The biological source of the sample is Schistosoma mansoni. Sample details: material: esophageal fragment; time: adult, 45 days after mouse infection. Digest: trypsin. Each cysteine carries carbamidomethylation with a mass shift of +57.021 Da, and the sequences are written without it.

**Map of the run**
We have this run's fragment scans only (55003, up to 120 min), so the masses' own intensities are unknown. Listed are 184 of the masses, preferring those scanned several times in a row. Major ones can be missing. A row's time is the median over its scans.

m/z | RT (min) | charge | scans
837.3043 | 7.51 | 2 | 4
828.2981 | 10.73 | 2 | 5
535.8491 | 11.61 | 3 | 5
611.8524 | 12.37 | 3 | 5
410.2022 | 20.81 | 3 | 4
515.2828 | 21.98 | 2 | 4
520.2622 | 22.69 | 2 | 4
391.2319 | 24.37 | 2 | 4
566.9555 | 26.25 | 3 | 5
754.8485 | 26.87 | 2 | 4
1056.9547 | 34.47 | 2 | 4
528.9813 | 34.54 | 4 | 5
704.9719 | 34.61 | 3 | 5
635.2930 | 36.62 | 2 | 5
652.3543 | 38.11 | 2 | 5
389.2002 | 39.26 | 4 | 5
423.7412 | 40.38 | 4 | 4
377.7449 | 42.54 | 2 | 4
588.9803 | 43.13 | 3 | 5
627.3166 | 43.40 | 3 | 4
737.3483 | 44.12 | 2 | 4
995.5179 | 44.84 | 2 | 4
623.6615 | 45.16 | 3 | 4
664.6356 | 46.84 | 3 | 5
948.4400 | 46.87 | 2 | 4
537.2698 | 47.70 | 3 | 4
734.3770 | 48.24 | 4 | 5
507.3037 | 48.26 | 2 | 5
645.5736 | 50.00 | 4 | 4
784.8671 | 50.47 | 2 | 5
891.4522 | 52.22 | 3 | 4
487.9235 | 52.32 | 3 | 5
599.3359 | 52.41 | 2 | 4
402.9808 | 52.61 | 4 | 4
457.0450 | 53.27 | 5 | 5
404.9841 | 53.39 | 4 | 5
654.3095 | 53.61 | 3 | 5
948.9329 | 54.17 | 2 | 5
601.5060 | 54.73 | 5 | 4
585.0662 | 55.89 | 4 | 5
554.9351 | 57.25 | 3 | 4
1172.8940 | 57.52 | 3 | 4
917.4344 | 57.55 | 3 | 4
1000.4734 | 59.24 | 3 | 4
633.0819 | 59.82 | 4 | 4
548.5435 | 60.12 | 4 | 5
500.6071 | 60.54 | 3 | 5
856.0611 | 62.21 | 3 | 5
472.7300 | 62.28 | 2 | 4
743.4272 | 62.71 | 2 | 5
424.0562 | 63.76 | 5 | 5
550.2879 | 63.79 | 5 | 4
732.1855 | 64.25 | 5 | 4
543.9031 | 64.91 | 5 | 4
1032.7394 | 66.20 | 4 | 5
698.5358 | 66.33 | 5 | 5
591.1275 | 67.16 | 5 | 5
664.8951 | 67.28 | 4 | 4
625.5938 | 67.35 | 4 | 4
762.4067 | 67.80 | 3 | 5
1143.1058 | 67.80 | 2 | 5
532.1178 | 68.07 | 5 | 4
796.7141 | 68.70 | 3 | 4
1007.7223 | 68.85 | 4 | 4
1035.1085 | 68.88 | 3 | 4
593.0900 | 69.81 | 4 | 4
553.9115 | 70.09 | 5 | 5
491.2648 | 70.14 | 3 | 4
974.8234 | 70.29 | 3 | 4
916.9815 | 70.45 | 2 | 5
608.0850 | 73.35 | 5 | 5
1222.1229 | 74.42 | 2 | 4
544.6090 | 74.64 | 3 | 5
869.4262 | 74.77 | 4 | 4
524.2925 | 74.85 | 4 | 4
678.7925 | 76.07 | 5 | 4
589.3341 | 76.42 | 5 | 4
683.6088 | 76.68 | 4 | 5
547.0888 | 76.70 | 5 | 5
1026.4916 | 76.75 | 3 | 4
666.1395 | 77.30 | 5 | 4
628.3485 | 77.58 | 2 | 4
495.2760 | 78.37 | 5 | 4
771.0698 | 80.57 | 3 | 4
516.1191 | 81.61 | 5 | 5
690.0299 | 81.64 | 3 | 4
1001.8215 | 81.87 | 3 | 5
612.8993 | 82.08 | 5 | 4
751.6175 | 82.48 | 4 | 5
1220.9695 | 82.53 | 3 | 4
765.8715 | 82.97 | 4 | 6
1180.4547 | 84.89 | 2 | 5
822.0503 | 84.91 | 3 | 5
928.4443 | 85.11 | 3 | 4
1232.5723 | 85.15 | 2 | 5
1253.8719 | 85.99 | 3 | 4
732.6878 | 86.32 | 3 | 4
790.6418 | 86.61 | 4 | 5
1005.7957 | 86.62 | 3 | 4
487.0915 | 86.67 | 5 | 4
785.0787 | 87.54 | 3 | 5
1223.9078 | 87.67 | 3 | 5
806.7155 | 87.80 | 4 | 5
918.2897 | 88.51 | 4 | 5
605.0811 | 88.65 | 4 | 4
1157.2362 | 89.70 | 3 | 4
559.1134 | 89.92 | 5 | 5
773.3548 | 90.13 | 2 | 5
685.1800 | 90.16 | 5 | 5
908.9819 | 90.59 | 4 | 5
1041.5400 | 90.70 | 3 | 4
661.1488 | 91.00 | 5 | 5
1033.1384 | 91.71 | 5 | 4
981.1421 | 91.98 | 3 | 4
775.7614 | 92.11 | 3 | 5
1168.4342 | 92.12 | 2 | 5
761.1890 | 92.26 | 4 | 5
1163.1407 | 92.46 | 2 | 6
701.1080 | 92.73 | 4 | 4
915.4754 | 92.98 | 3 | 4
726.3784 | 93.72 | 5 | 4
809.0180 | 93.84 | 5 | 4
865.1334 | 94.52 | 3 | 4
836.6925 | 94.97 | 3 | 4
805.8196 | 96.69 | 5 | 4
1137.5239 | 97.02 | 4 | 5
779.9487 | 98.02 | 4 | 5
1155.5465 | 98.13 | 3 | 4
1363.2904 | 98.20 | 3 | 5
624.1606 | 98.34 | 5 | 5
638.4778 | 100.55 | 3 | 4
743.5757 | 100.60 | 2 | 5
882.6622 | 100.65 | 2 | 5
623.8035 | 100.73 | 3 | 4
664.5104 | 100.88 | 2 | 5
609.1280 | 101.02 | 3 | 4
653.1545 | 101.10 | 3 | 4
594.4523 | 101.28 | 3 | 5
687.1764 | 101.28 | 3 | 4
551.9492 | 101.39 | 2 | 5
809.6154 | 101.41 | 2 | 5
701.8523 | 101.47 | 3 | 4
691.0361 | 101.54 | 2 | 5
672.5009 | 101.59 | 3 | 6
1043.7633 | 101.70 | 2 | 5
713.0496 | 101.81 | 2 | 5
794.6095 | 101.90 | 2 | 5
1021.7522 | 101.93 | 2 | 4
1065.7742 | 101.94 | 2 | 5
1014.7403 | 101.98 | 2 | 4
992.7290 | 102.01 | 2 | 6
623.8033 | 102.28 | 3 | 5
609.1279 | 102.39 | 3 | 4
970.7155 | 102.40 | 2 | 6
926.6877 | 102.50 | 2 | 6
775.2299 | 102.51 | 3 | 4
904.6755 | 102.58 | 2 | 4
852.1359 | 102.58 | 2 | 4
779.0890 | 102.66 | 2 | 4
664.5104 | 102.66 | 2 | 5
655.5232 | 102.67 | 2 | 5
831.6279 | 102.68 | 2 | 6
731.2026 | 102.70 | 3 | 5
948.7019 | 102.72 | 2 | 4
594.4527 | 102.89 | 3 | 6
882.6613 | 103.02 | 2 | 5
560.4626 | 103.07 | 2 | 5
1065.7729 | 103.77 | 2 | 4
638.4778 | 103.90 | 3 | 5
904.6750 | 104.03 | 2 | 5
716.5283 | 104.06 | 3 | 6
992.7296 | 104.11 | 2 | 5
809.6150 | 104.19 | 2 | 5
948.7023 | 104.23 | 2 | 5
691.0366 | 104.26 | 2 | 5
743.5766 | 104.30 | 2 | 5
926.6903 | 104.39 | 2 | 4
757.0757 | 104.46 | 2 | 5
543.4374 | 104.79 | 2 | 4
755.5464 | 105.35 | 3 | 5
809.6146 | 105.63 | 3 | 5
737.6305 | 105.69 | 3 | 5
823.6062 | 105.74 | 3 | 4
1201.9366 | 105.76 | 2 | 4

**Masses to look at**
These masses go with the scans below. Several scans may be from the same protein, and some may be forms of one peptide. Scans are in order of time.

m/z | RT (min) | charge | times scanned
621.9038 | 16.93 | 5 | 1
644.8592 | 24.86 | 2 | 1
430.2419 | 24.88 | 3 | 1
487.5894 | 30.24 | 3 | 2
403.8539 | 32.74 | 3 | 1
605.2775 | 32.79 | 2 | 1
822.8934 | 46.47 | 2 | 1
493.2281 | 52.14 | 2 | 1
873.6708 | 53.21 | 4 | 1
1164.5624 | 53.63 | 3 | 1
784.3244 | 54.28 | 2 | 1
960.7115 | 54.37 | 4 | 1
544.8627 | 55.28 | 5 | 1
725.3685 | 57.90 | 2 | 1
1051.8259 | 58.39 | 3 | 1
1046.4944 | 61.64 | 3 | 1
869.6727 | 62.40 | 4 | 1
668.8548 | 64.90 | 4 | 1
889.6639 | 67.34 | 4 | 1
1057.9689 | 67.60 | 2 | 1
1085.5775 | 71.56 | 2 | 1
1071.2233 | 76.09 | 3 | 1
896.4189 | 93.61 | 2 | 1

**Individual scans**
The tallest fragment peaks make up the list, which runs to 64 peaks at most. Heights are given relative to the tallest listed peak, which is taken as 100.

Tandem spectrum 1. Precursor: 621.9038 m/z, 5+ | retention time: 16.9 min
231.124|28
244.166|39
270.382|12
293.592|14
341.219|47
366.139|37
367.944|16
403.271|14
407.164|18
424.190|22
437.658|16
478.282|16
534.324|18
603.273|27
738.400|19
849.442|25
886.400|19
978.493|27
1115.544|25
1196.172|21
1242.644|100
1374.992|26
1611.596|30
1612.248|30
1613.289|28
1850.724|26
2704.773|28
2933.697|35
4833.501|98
Best hit: no confident match

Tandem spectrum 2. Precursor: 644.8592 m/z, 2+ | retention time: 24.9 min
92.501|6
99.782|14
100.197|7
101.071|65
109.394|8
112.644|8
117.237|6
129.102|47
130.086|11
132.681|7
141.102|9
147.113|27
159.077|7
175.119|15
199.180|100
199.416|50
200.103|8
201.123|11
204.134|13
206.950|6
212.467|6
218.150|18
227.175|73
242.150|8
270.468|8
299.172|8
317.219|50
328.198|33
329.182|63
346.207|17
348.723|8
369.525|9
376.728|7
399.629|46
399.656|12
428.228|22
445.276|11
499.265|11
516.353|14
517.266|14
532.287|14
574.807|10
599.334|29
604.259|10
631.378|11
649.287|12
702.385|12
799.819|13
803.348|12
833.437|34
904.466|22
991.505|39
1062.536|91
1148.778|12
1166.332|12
Best hit: LLASASDDKQIK (prob. 99%)
Matched peaks:
m/z 199.180: a2+
m/z 1062.536: y10+
m/z 227.175: b2+
m/z 101.071: imm Q
m/z 129.102: y1-H2O+
m/z 991.505: y9+
m/z 833.437: y7+
m/z 147.113: y1+
m/z 904.466: y8+
m/z 516.353: y4+
m/z 631.378: y5+
m/z 130.086: y1-NH3+

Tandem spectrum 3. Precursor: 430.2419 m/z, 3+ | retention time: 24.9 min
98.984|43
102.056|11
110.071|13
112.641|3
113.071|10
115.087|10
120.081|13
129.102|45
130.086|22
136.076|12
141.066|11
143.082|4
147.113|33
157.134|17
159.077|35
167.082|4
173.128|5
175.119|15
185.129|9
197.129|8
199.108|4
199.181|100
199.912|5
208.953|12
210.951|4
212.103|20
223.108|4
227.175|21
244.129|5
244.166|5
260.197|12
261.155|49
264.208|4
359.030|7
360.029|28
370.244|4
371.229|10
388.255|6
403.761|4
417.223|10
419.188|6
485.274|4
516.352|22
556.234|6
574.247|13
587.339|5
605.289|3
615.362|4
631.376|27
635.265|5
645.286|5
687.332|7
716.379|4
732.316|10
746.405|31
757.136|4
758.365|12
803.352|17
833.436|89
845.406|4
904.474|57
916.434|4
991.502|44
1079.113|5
The same neutral mass as scan 2, in a different charge state and at about the same time. The peaks in common include scan 2's b2+, y1+, y4+, y5+, y7+, y8+ and y9+.
Best hit: LLASASDDKQIK (prob. 99%)
Matched peaks:
m/z 199.181: a2+
m/z 833.436: y7+
m/z 904.474: y8+
m/z 129.102: y1-H2O+
m/z 991.502: y9+
m/z 159.077: internal AS
m/z 147.113: y1+
m/z 746.405: y6+
m/z 631.376: y5+
m/z 130.086: y1-NH3+
m/z 516.352: y4+
m/z 227.175: b2+
m/z 157.134: internal LA-CO
m/z 260.197: y2+
m/z 141.066: internal AS-H2O
m/z 417.223: y7++
m/z 371.229: y3-NH3+
m/z 185.129: internal LA
m/z 388.255: y3+
m/z 244.129: internal DK
m/z 370.244: y3-H2O+
m/z 485.274: internal DKQI

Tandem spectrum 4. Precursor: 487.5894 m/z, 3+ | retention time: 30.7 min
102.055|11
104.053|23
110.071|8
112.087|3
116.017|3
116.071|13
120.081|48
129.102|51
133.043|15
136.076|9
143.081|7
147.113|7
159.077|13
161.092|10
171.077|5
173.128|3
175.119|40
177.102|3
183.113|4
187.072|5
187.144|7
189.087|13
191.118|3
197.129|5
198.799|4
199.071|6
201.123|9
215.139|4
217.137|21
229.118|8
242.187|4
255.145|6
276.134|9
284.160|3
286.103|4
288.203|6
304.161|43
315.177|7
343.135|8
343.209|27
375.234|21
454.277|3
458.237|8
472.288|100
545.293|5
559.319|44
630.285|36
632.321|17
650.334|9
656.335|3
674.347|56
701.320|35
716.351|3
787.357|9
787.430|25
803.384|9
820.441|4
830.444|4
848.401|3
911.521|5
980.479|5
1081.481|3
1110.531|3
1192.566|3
Best hit: LKSSELGNCPSLR (prob. 99%)
Matched peaks:
m/z 472.288: y4+
m/z 175.119: y1+
m/z 375.234: y3+
m/z 632.321: y5+
m/z 133.043: imm C(cam)
m/z 102.055: imm E
m/z 803.384: y7+
m/z 288.203: y2+
m/z 545.293: b5+
m/z 242.187: b2+
m/z 112.087: imm R-NH3
m/z 454.277: y4-H2O+

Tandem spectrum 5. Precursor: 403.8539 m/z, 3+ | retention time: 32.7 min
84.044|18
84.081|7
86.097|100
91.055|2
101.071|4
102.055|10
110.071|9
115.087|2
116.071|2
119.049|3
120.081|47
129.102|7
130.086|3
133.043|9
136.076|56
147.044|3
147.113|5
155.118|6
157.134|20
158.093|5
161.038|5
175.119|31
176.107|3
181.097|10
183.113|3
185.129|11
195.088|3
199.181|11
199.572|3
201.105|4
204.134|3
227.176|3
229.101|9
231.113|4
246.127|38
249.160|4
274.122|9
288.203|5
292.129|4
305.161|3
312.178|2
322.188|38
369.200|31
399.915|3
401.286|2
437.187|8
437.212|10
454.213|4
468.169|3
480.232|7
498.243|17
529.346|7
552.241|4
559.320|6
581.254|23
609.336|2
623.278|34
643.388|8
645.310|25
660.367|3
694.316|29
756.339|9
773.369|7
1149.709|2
Best hit: CLYQFEGHR (prob. 99%)
Matched peaks:
m/z 86.097: imm L/I
m/z 136.076: imm Y
m/z 120.081: imm F
m/z 246.127: a2+
m/z 175.119: y1+
m/z 369.200: y3+
m/z 645.310: y5+
m/z 84.044: imm E-H2O
m/z 498.243: y4+
m/z 102.055: imm E
m/z 756.339: y6-NH3+
m/z 133.043: a1+
m/z 110.071: imm H
m/z 274.122: b2+
m/z 437.187: b3+
m/z 480.232: y4-H2O+
m/z 773.369: y6+
m/z 158.093: y1-NH3+
m/z 101.071: imm Q
m/z 292.129: internal YQ
m/z 195.088: internal GH
m/z 312.178: y2+
Probable second peptide in the scan: LAADDFR/2 at m/z 404.20, with b2+ 185.129, y2+ 322.188, y3+ 437.212, y4+ 552.241, y5+ 623.278, y6+ 694.316

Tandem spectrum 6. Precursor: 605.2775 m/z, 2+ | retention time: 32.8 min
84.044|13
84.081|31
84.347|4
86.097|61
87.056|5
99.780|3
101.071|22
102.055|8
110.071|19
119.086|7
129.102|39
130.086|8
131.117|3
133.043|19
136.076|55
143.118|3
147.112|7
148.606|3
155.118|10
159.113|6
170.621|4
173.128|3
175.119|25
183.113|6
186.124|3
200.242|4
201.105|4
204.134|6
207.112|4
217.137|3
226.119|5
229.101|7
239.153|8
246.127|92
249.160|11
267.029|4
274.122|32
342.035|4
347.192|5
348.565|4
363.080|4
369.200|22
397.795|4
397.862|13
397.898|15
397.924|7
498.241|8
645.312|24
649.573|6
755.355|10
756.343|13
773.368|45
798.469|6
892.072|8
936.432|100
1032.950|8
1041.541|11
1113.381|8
Same neutral mass as scan 5, in a different charge state and at about the same time. Recurring here: scan 5's b2+, y1+, y3+, y4+, y5+ and y6+.
Best hit: CLYQFEGHR (prob. 99%)
Matched peaks:
m/z 936.432: y7+
m/z 246.127: a2+
m/z 86.097: imm L/I
m/z 136.076: imm Y
m/z 773.368: y6+
m/z 274.122: b2+
m/z 175.119: y1+
m/z 645.312: y5+
m/z 369.200: y3+
m/z 101.071: imm Q
m/z 133.043: a1+
m/z 110.071: imm H
m/z 756.343: y6-NH3+
m/z 84.044: imm E-H2O
m/z 755.355: y6-H2O+
m/z 498.241: y4+
m/z 102.055: imm E

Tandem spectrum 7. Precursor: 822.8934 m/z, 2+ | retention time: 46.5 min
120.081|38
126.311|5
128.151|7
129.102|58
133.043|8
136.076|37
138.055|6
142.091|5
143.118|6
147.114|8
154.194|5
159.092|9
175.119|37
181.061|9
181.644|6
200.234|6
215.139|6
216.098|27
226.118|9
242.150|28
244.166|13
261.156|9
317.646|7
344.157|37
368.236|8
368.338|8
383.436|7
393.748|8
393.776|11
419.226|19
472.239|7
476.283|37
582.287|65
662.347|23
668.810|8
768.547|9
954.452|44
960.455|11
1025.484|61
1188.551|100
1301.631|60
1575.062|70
Best hit: SQQLYAYEADTLSR (prob. 99%)
Matched peaks:
m/z 1188.551: y10+
m/z 1025.484: y9+
m/z 1301.631: y11+
m/z 954.452: y8+
m/z 175.119: y1+
m/z 344.157: b3+
m/z 136.076: imm Y
m/z 476.283: y4+
m/z 242.150: internal QL
m/z 216.098: b2+
m/z 662.347: y6+
m/z 215.139: internal TL

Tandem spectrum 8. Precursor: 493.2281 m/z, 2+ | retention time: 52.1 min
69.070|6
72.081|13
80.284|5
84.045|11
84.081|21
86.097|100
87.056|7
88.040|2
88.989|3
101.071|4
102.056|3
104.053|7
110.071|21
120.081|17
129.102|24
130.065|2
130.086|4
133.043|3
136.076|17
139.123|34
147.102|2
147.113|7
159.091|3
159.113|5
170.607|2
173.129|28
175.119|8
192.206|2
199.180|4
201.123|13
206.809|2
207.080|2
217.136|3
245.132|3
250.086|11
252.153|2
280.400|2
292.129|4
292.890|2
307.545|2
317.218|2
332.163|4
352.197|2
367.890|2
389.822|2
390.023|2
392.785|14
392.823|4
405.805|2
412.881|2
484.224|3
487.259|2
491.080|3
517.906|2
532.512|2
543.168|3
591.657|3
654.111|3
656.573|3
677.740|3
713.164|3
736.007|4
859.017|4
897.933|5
Best hit: not identified

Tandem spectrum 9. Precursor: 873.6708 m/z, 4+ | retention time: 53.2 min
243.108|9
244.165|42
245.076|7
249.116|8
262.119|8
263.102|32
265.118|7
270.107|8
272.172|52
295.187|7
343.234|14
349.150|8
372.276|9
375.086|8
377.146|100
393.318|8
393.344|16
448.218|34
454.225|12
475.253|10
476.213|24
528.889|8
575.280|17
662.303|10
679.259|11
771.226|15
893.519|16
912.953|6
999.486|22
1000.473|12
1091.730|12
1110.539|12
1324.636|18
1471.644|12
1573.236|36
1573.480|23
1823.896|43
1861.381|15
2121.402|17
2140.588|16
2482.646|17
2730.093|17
Best hit: DFNVVAYNQTM[+15.9949]QQIAASNRPIDVNSNSPEPR (prob. 90%)
Matched peaks:
m/z 377.146: b3+
m/z 272.172: y2+
m/z 1823.896: y17+
m/z 448.218: a4+
m/z 263.102: b2+
m/z 476.213: b4+
m/z 999.486: y9+
m/z 1324.636: y12+
m/z 575.280: b5+
m/z 243.108: internal NQ
m/z 262.119: internal FN
m/z 349.150: a3+

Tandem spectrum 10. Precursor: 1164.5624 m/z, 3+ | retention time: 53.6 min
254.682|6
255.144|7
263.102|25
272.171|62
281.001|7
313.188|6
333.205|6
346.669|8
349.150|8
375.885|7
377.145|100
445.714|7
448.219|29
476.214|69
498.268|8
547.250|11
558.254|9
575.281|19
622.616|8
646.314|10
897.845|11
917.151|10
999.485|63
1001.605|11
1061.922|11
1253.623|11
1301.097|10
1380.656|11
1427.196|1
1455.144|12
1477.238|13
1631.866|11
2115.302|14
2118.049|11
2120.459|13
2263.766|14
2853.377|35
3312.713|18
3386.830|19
The same neutral mass as scan 9, at another charge and at about the same time. Recurring here: scan 9's b2+, b3+, b4+, b5+, y2+ and y9+.
Best hit: DFNVVAYNQTM[+15.9949]QQIAASNRPIDVNSNSPEPR (prob. 90%)
Matched peaks:
m/z 377.145: b3+
m/z 476.214: b4+
m/z 999.485: y9+
m/z 272.171: y2+
m/z 2853.377: y26-CH4SO+
m/z 448.219: a4+
m/z 263.102: b2+
m/z 575.281: b5+
m/z 646.314: b6+
m/z 558.254: b5-NH3+
m/z 498.268: y4+
m/z 349.150: a3+
m/z 255.144: y2-NH3+
m/z 313.188: internal NVV

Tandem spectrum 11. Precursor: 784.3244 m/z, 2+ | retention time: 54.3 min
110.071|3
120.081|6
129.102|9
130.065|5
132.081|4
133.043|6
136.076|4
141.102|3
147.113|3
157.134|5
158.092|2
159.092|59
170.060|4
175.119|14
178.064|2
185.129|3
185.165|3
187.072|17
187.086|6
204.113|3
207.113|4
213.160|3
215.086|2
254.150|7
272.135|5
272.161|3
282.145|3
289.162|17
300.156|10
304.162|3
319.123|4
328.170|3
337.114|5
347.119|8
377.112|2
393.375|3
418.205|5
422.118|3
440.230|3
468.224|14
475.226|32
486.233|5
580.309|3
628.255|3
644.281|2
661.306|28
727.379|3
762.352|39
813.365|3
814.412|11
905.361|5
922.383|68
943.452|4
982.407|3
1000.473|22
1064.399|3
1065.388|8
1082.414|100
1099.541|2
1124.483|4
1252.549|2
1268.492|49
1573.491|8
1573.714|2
Best hit: EGIWCCTWGENR (prob. 99%)
Matched peaks:
m/z 1082.414: y8+
m/z 922.383: y7+
m/z 159.092: imm W
m/z 1268.492: y9+
m/z 762.352: y6+
m/z 475.226: y4+
m/z 661.306: y5+
m/z 187.072: b2+
m/z 289.162: y2+
m/z 175.119: y1+
m/z 468.224: b4-H2O+
m/z 300.156: b3+
m/z 1065.388: y8-NH3+
m/z 347.119: internal WC
m/z 133.043: imm C(cam)
m/z 272.135: y2-NH3+
m/z 418.205: y3+
m/z 905.361: y7-NH3+
m/z 486.233: b4+
m/z 319.123: internal WC-CO
m/z 272.161: a3+
m/z 628.255: b5-H2O+
m/z 282.145: b3-H2O+
m/z 1064.399: y8-H2O+
m/z 422.118: internal CCT
m/z 158.092: y1-NH3+
m/z 644.281: y5-NH3+

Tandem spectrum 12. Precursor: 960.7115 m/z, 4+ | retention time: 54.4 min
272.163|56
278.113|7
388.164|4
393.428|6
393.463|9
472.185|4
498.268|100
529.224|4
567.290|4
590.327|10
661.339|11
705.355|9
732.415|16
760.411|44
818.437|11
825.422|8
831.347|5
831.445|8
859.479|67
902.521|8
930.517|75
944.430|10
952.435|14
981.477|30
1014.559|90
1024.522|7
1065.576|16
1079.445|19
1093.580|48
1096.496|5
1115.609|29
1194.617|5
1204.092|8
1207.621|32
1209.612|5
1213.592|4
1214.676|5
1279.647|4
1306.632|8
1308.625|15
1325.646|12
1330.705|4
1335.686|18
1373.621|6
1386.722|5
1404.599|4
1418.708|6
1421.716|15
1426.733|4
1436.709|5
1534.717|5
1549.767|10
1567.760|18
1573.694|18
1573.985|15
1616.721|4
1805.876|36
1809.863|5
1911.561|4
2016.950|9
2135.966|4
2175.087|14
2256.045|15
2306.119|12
Best hit: KRDFNVVAYNQTMQQIAASNRPIDVNSNS[+79.9663]PEPR (prob. 95%)
Matched peaks:
m/z 498.268: y4+
m/z 930.517: b8+
m/z 859.479: b7+
m/z 1093.580: b9+
m/z 760.411: b6+
m/z 1805.876: b15-H2O+
m/z 1207.621: b10+
m/z 981.477: y9-H3PO4+
m/z 1079.445: y9+
m/z 1567.760: b13+
m/z 1335.686: b11+
m/z 732.415: a6+
m/z 2256.045: y20-NH3+
m/z 1421.716: b25-H2O++
m/z 2175.087: y20-H3PO4+
m/z 952.435: y17++
m/z 2306.119: y21-H3PO4+
m/z 661.339: b5+
m/z 1549.767: b13-H2O+
m/z 2016.950: y18+
m/z 1306.632: y12-H3PO4+
m/z 902.521: a8+
m/z 1204.092: y22-H3PO4++
m/z 278.113: internal YN
m/z 1418.708: b12-H2O+
m/z 1096.496: y10-H3PO4+
m/z 1209.612: b21-H2O++
m/z 1404.599: y12+
m/z 567.290: y5-H3PO4+
m/z 388.164: internal MQQ

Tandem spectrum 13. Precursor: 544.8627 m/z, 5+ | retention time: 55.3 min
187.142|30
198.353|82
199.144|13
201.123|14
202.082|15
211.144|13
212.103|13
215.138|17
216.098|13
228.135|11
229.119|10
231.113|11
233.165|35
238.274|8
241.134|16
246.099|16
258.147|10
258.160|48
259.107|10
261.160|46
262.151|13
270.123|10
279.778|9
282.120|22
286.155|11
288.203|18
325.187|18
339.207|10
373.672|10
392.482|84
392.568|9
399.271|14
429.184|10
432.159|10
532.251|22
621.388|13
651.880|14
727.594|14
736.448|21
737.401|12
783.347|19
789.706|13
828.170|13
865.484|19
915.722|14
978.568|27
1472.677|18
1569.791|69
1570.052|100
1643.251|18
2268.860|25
Best hit: no confident match

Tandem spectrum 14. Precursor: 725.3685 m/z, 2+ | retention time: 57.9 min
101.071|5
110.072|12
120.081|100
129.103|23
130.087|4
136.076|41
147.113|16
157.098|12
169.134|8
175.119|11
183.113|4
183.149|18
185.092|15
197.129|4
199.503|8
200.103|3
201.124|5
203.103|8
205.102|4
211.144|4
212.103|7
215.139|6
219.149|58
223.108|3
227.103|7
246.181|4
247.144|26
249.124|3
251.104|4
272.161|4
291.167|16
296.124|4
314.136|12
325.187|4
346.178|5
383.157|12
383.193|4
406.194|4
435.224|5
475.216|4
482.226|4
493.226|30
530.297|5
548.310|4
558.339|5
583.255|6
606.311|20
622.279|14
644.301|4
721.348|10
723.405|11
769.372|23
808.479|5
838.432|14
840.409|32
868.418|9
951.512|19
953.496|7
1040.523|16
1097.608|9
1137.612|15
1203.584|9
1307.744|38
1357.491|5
Best hit: FVYSLAYISDGSK (prob. 99%)
Matched peaks:
m/z 120.081: imm F
m/z 219.149: a2+
m/z 136.076: imm Y
m/z 840.409: y8+
m/z 493.226: y5+
m/z 247.144: b2+
m/z 129.103: y1-H2O+
m/z 769.372: y7+
m/z 606.311: y6+
m/z 147.113: y1+
m/z 1040.523: y10+
m/z 291.167: y3+
m/z 1203.584: y11+
m/z 953.496: y9+
m/z 435.224: internal YSLA
m/z 201.124: internal SL
m/z 406.194: y4+
m/z 475.216: y5-H2O+
m/z 272.161: internal SLA
m/z 251.104: internal YS
m/z 130.087: y1-NH3+
m/z 183.113: internal SL-H2O
m/z 223.108: internal YS-CO
Probable second peptide in the scan: ELPLGDSGVPITTSHIVNIGR/3 at m/z 725.73, with y1+ 175.119, y5+ 558.339, y7+ 808.479, y10+ 1097.608, y12+ 1307.744

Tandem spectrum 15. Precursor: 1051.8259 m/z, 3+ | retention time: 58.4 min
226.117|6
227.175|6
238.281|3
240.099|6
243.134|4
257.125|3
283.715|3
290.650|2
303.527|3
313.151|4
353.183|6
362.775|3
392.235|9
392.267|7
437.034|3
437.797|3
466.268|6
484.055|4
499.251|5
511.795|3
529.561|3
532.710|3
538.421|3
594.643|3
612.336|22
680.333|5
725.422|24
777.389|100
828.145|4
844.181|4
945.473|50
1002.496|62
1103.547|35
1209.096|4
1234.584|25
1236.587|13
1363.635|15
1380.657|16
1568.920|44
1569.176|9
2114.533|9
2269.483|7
Best hit: ILEQQLPQSSM[+15.9949]GANNYEMTGPAPGSVFDR (prob. 90%)
Matched peaks:
m/z 777.389: y7+
m/z 1002.496: y10+
m/z 945.473: y9+
m/z 1103.547: y11+
m/z 1234.584: y12+
m/z 725.422: b6+
m/z 612.336: b5+
m/z 1363.635: y13+
m/z 466.268: b4-H2O+
m/z 226.117: internal PQ
m/z 227.175: b2+
m/z 680.333: y6+
m/z 499.251: internal LEQQ
m/z 313.151: internal PQS
m/z 243.134: internal LE
m/z 257.125: internal QQ

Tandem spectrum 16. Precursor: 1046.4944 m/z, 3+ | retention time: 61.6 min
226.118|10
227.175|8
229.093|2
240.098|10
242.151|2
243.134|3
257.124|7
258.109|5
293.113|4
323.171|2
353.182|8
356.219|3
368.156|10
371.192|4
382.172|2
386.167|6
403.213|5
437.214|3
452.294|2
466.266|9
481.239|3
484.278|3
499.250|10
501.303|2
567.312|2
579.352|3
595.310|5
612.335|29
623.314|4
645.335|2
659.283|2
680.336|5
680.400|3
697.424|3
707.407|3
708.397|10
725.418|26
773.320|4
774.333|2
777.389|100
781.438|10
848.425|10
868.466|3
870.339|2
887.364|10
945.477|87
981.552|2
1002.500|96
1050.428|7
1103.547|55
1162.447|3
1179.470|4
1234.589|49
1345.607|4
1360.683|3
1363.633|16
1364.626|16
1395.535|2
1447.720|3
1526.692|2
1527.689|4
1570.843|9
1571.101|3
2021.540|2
Compared with scan 15, this peptide measures about 15.99 Da lighter. Recurring here: that scan's b6+, y6+, y7+, y9+, y10+, y11+, y12+ and y13+.
Best hit: ILEQQLPQSSMGANNYEMTGPAPGSVFDR (prob. 99%)
Matched peaks:
m/z 777.389: y7+
m/z 1002.500: y10+
m/z 945.477: y9+
m/z 1103.547: y11+
m/z 1234.589: y12+
m/z 612.335: b5+
m/z 725.418: b6+
m/z 1364.626: y13+ isotope
m/z 1363.633: y13+
m/z 368.156: internal EQQ-H2O
m/z 499.250: internal LEQQ
m/z 226.118: internal PQ
m/z 848.425: y8+
m/z 708.397: b6-NH3+
m/z 240.098: internal EQ-H2O
m/z 466.266: b4-H2O+
m/z 227.175: b2+
m/z 353.182: internal LEQ-H2O
m/z 257.124: internal QQ
m/z 386.167: internal EQQ
m/z 258.109: internal EQ
m/z 595.310: b5-NH3+
m/z 680.336: y6+
m/z 1527.689: y14+ isotope
m/z 623.314: y5+
m/z 293.113: internal YE
m/z 371.192: internal LEQ
m/z 437.214: y3+
m/z 707.407: b6-H2O+
m/z 697.424: a6+
m/z 243.134: internal LE
m/z 356.219: b3+
m/z 484.278: b4+
m/z 1526.692: y14+
m/z 229.093: internal NN
m/z 242.151: internal QL
m/z 323.171: internal GPAP

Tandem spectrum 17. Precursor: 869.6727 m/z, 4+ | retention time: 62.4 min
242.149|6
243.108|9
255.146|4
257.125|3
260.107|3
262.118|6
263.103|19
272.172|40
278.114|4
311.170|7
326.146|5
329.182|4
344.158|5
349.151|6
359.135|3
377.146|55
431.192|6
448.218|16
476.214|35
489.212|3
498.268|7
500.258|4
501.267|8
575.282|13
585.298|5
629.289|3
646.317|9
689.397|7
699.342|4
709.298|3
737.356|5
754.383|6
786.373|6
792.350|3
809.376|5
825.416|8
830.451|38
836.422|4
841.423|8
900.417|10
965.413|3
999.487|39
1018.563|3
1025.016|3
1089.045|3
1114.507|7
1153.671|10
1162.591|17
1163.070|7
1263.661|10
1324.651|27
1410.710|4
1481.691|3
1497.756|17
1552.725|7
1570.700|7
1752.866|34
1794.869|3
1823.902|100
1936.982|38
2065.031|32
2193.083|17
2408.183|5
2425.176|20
Compared with scan 9, this peptide measures about 15.99 Da lighter. Shared peaks include that scan's b2+, b3+, b4+, b5+, y2+, y9+, y12+ and y17+.
Best hit: DFNVVAYNQTMQQIAASNRPIDVNSNSPEPR (prob. 99%)
Matched peaks:
m/z 1823.902: y17+
m/z 377.146: b3+
m/z 272.172: y2+
m/z 999.487: y9+
m/z 1936.982: y18+
m/z 476.214: b4+
m/z 1752.866: y16+
m/z 2065.031: y19+
m/z 1324.651: y12+
m/z 2425.176: y22+
m/z 263.103: b2+
m/z 2193.083: y20+
m/z 448.218: a4+
m/z 575.282: b5+
m/z 900.417: y8+
m/z 646.317: b6+
m/z 243.108: internal NQ
m/z 841.423: y15++
m/z 498.268: y4+
m/z 1114.507: y10+
m/z 349.151: a3+
m/z 242.149: internal QI
m/z 262.118: internal FN
m/z 786.373: y7+
m/z 344.158: internal NQT
m/z 2408.183: y22-NH3+
m/z 326.146: internal NQT-H2O
m/z 809.376: b7+
m/z 585.298: y5+
m/z 278.114: internal YN
m/z 255.146: y2-NH3+
m/z 699.342: y6+
m/z 489.212: internal QTMQ
m/z 257.125: internal QQ
m/z 629.289: b6-NH3+
m/z 359.135: b3-H2O+
m/z 260.107: internal MQ
m/z 1794.869: b16+
m/z 792.350: b7-NH3+

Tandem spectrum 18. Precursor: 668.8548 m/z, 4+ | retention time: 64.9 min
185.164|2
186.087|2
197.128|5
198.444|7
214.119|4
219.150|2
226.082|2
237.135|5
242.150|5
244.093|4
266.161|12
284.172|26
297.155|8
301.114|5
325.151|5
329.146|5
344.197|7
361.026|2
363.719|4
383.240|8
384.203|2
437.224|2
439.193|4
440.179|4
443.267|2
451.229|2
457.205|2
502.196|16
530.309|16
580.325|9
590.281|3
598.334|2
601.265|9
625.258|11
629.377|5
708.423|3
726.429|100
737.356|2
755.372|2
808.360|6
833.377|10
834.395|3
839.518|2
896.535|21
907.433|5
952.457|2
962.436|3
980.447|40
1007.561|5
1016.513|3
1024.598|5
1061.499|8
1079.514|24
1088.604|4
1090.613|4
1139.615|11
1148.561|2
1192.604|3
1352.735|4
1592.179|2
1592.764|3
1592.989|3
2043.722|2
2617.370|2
Best hit: ATSDKSWGFVLQGGVDQGLPVFVHK (prob. 99%)
Matched peaks:
m/z 726.429: y6+
m/z 980.447: b9+
m/z 284.172: y2+
m/z 1079.514: b10+
m/z 896.535: y8+
m/z 530.309: y4+
m/z 266.161: y2-H2O+
m/z 1139.615: y10+
m/z 833.377: b8+
m/z 580.325: internal PVFVH
m/z 383.240: y3+
m/z 1061.499: b10-H2O+
m/z 344.197: internal PVF
m/z 1007.561: y9-NH3+
m/z 197.128: internal PV
m/z 237.135: internal VH
m/z 301.114: internal DQG
m/z 629.377: y5+
m/z 329.146: internal GGVD
m/z 242.150: internal LQ
m/z 1024.598: y9+
m/z 244.093: internal DQ
m/z 214.119: internal GGV
m/z 1352.735: y13+
m/z 363.719: y6++
m/z 1192.604: b11+
m/z 962.436: b9-H2O+
m/z 590.281: b6+
m/z 443.267: internal PVFV
m/z 952.457: a9+
m/z 186.087: internal QG
m/z 384.203: internal FVH
m/z 839.518: y7+

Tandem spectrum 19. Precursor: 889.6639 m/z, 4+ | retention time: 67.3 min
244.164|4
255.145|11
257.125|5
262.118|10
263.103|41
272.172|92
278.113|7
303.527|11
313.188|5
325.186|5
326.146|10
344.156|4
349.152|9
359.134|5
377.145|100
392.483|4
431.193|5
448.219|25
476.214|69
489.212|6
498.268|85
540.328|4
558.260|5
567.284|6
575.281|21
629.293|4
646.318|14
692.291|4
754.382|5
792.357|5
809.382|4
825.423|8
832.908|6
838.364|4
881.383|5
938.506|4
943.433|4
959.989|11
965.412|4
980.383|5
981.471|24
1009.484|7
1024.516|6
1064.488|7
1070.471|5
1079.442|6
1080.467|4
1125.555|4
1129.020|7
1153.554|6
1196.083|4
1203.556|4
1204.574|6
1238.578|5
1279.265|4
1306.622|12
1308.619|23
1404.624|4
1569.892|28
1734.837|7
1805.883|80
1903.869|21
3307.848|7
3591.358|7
Compared with scan 17, this peptide measures about 79.96 Da heavier. Shared peaks include that scan's b2+, b3+, b4+, b5+, b6+, b7+, y2+ and y4+. Shifted by that mass: that scan's y8+ to 980.383, y9+ to 1079.442, y12+ to 1404.624, y17+ to 1903.869.
Best hit: DFNVVAYNQTMQQIAASNRPIDVNSNS[+79.9663]PEPR (prob. 95%)
Matched peaks:
m/z 377.145: b3+
m/z 272.172: y2+
m/z 498.268: y4+
m/z 1805.883: y17-H3PO4+
m/z 476.214: b4+
m/z 263.103: b2+
m/z 448.219: a4+
m/z 981.471: y9-H3PO4+
m/z 1903.869: y17+
m/z 575.281: b5+
m/z 646.318: b6+
m/z 255.145: y2-NH3+
m/z 959.989: y18-H3PO4++
m/z 326.146: internal NQT-H2O
m/z 262.118: internal FN
m/z 349.152: a3+
m/z 1064.488: y19-NH3++
m/z 1734.837: y16-H3PO4+
m/z 278.113: internal YN
m/z 1079.442: y9+
m/z 567.284: y5-H3PO4+
m/z 489.212: internal QTMQ
m/z 257.125: internal QQ
m/z 313.188: internal NVV
m/z 359.134: b3-H2O+
m/z 980.383: y8+
m/z 792.357: b7-NH3+
m/z 558.260: b5-NH3+
m/z 1404.624: y12+
m/z 809.382: b7+
m/z 629.293: b6-NH3+
m/z 344.156: internal NQT
m/z 943.433: y17-H2O++

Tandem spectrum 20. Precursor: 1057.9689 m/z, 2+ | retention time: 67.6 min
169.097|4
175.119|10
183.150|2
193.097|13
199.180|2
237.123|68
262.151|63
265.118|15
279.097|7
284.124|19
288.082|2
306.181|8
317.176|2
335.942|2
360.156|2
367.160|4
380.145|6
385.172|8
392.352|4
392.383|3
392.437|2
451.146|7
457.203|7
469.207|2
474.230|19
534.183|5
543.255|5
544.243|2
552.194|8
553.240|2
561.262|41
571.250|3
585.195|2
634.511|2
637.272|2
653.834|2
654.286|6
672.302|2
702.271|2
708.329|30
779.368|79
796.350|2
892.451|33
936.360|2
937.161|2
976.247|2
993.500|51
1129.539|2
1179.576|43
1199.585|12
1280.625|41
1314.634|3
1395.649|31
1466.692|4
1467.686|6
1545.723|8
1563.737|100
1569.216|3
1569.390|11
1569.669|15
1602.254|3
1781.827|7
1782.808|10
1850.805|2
Best hit: TYDGDPADTWTIAFSPDSR (prob. 99%)
Matched peaks:
m/z 1563.737: y14+
m/z 779.368: y7+
m/z 237.123: a2+
m/z 262.151: y2+
m/z 993.500: y9+
m/z 1179.576: y10+
m/z 561.262: y5+
m/z 1280.625: y11+
m/z 892.451: y8+
m/z 1395.649: y12+
m/z 708.329: y6+
m/z 474.230: y4+
m/z 284.124: internal DPA
m/z 265.118: b2+
m/z 175.119: y1+
m/z 1545.723: y14-H2O+
m/z 385.172: internal PADT
m/z 552.194: b5+
m/z 451.146: internal YDGD
m/z 457.203: y4-NH3+
m/z 279.097: internal YD
m/z 380.145: b3+
m/z 1467.686: y13+ isotope
m/z 543.255: y5-H2O+
m/z 534.183: b5-H2O+
m/z 169.097: internal PA
m/z 1466.692: y13+
m/z 571.250: internal PADTW
m/z 1850.805: y17+
m/z 702.271: b7-H2O+
m/z 672.302: internal PADTWT
m/z 936.360: b9+
m/z 288.082: internal DGD

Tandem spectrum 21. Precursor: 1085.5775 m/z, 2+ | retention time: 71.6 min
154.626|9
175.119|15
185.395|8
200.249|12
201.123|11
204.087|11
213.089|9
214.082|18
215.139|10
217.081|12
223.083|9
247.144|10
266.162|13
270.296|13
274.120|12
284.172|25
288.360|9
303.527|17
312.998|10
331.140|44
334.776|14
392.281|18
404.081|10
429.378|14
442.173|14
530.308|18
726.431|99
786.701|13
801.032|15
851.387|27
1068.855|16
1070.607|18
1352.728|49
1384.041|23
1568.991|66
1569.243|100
Relative to scan 18, the neutral mass is about 502.25 Da lighter. Recurring here: scan 18's y2+, y4+, y6+ and y13+.
Best hit: SWGFVLQGGVDQGLPVFVHK (prob. 90%)
Matched peaks:
m/z 726.431: y6+
m/z 1352.728: y13+
m/z 331.140: b3+
m/z 284.172: y2+
m/z 530.308: y4+
m/z 266.162: y2-H2O+
m/z 274.120: b2+

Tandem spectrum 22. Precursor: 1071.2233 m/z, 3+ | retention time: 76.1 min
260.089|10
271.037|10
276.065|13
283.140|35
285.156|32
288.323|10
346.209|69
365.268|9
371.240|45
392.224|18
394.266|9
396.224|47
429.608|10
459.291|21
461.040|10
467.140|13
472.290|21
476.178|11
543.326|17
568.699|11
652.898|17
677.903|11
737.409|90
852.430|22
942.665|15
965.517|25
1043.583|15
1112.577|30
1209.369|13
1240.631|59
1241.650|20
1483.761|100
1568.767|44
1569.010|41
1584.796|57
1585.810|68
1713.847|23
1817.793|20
Best hit: LAAGTINGLVSICDLETGSVQFLDGHATPVR (prob. 90%)
Matched peaks:
m/z 1483.761: y14+
m/z 737.409: y7+
m/z 1585.810: y15+ isotope
m/z 1240.631: y11+
m/z 1584.796: y15+
m/z 396.224: b5-H2O+
m/z 371.240: y3+
m/z 285.156: internal ING
m/z 1112.577: y10+
m/z 965.517: y9+
m/z 1713.847: y16+
m/z 852.430: y8+
m/z 472.290: y4+
m/z 543.326: y5+
m/z 276.065: internal CD
m/z 476.178: internal SICD

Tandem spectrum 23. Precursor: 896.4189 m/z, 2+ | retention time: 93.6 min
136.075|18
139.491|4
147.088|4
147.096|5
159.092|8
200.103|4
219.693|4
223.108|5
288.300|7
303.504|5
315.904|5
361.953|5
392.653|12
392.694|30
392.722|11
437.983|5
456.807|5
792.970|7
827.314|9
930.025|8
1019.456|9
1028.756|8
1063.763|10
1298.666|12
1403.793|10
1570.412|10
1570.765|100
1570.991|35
Best hit: none found

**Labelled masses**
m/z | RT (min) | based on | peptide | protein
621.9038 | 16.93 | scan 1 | unknown | -
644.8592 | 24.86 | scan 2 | LLASASDDKQIK | WD repeat-containing protein SL1-17 (Q26544)
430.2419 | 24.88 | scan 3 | LLASASDDKQIK | WD repeat-containing protein SL1-17 (Q26544)
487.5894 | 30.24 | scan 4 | LKSSELGNCPSLR | GDNF domain-containing protein (A0A5K4F6R0)
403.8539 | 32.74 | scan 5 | CLYQFEGHR | WD repeat-containing protein SL1-17 (Q26544)
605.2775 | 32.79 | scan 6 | CLYQFEGHR | WD repeat-containing protein SL1-17 (Q26544)
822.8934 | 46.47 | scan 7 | SQQLYAYEADTLSR | Putative cullin (G4VC71)
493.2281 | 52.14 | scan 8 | unknown | -
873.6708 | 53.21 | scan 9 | DFNVVAYNQTM[+15.9949]QQIAASNRPIDVNSNSPEPR | PDZ domain-containing protein (G4V896)
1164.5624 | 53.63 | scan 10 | DFNVVAYNQTM[+15.9949]QQIAASNRPIDVNSNSPEPR | PDZ domain-containing protein (G4V896)
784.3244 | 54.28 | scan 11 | EGIWCCTWGENR | WD repeat-containing protein SL1-17 (Q26544)
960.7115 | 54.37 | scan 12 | KRDFNVVAYNQTMQQIAASNRPIDVNSNS[+79.9663]PEPR | PDZ domain-containing protein (G4V896)
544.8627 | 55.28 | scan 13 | unknown | -
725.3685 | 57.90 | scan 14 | FVYSLAYISDGSK | a variant or close relative of WD repeat-containing protein SL1-17 (Q26544)
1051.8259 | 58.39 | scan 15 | ILEQQLPQSSM[+15.9949]GANNYEMTGPAPGSVFDR | PDZ domain-containing protein (G4V896)
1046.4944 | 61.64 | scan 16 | ILEQQLPQSSMGANNYEMTGPAPGSVFDR | PDZ domain-containing protein (G4V896)
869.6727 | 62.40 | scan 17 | DFNVVAYNQTMQQIAASNRPIDVNSNSPEPR | PDZ domain-containing protein (G4V896)
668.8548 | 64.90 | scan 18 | ATSDKSWGFVLQGGVDQGLPVFVHK | PDZ domain-containing protein (G4V896)
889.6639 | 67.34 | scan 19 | DFNVVAYNQTMQQIAASNRPIDVNSNS[+79.9663]PEPR | PDZ domain-containing protein (G4V896)
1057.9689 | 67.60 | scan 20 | TYDGDPADTWTIAFSPDSR | WD repeat-containing protein SL1-17 (Q26544)
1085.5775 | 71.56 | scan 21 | SWGFVLQGGVDQGLPVFVHK | PDZ domain-containing protein (G4V896)
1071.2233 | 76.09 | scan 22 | LAAGTINGLVSICDLETGSVQFLDGHATPVR | WD repeat-containing protein SL1-17 (Q26544)
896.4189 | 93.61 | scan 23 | unknown | -

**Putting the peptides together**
- Scans 2, 3, 5, 6, 11, 14, 20 and 22: 6 peptides of WD repeat-containing protein SL1-17 (Q26544) or of its close relatives.
- Scans 9, 10, 12, 15, 16, 17, 18, 19 and 21: 5 peptides of PDZ domain-containing protein (G4V896). These scans cover residues 13-37, 88-120 and 146-174 of its 197 residues.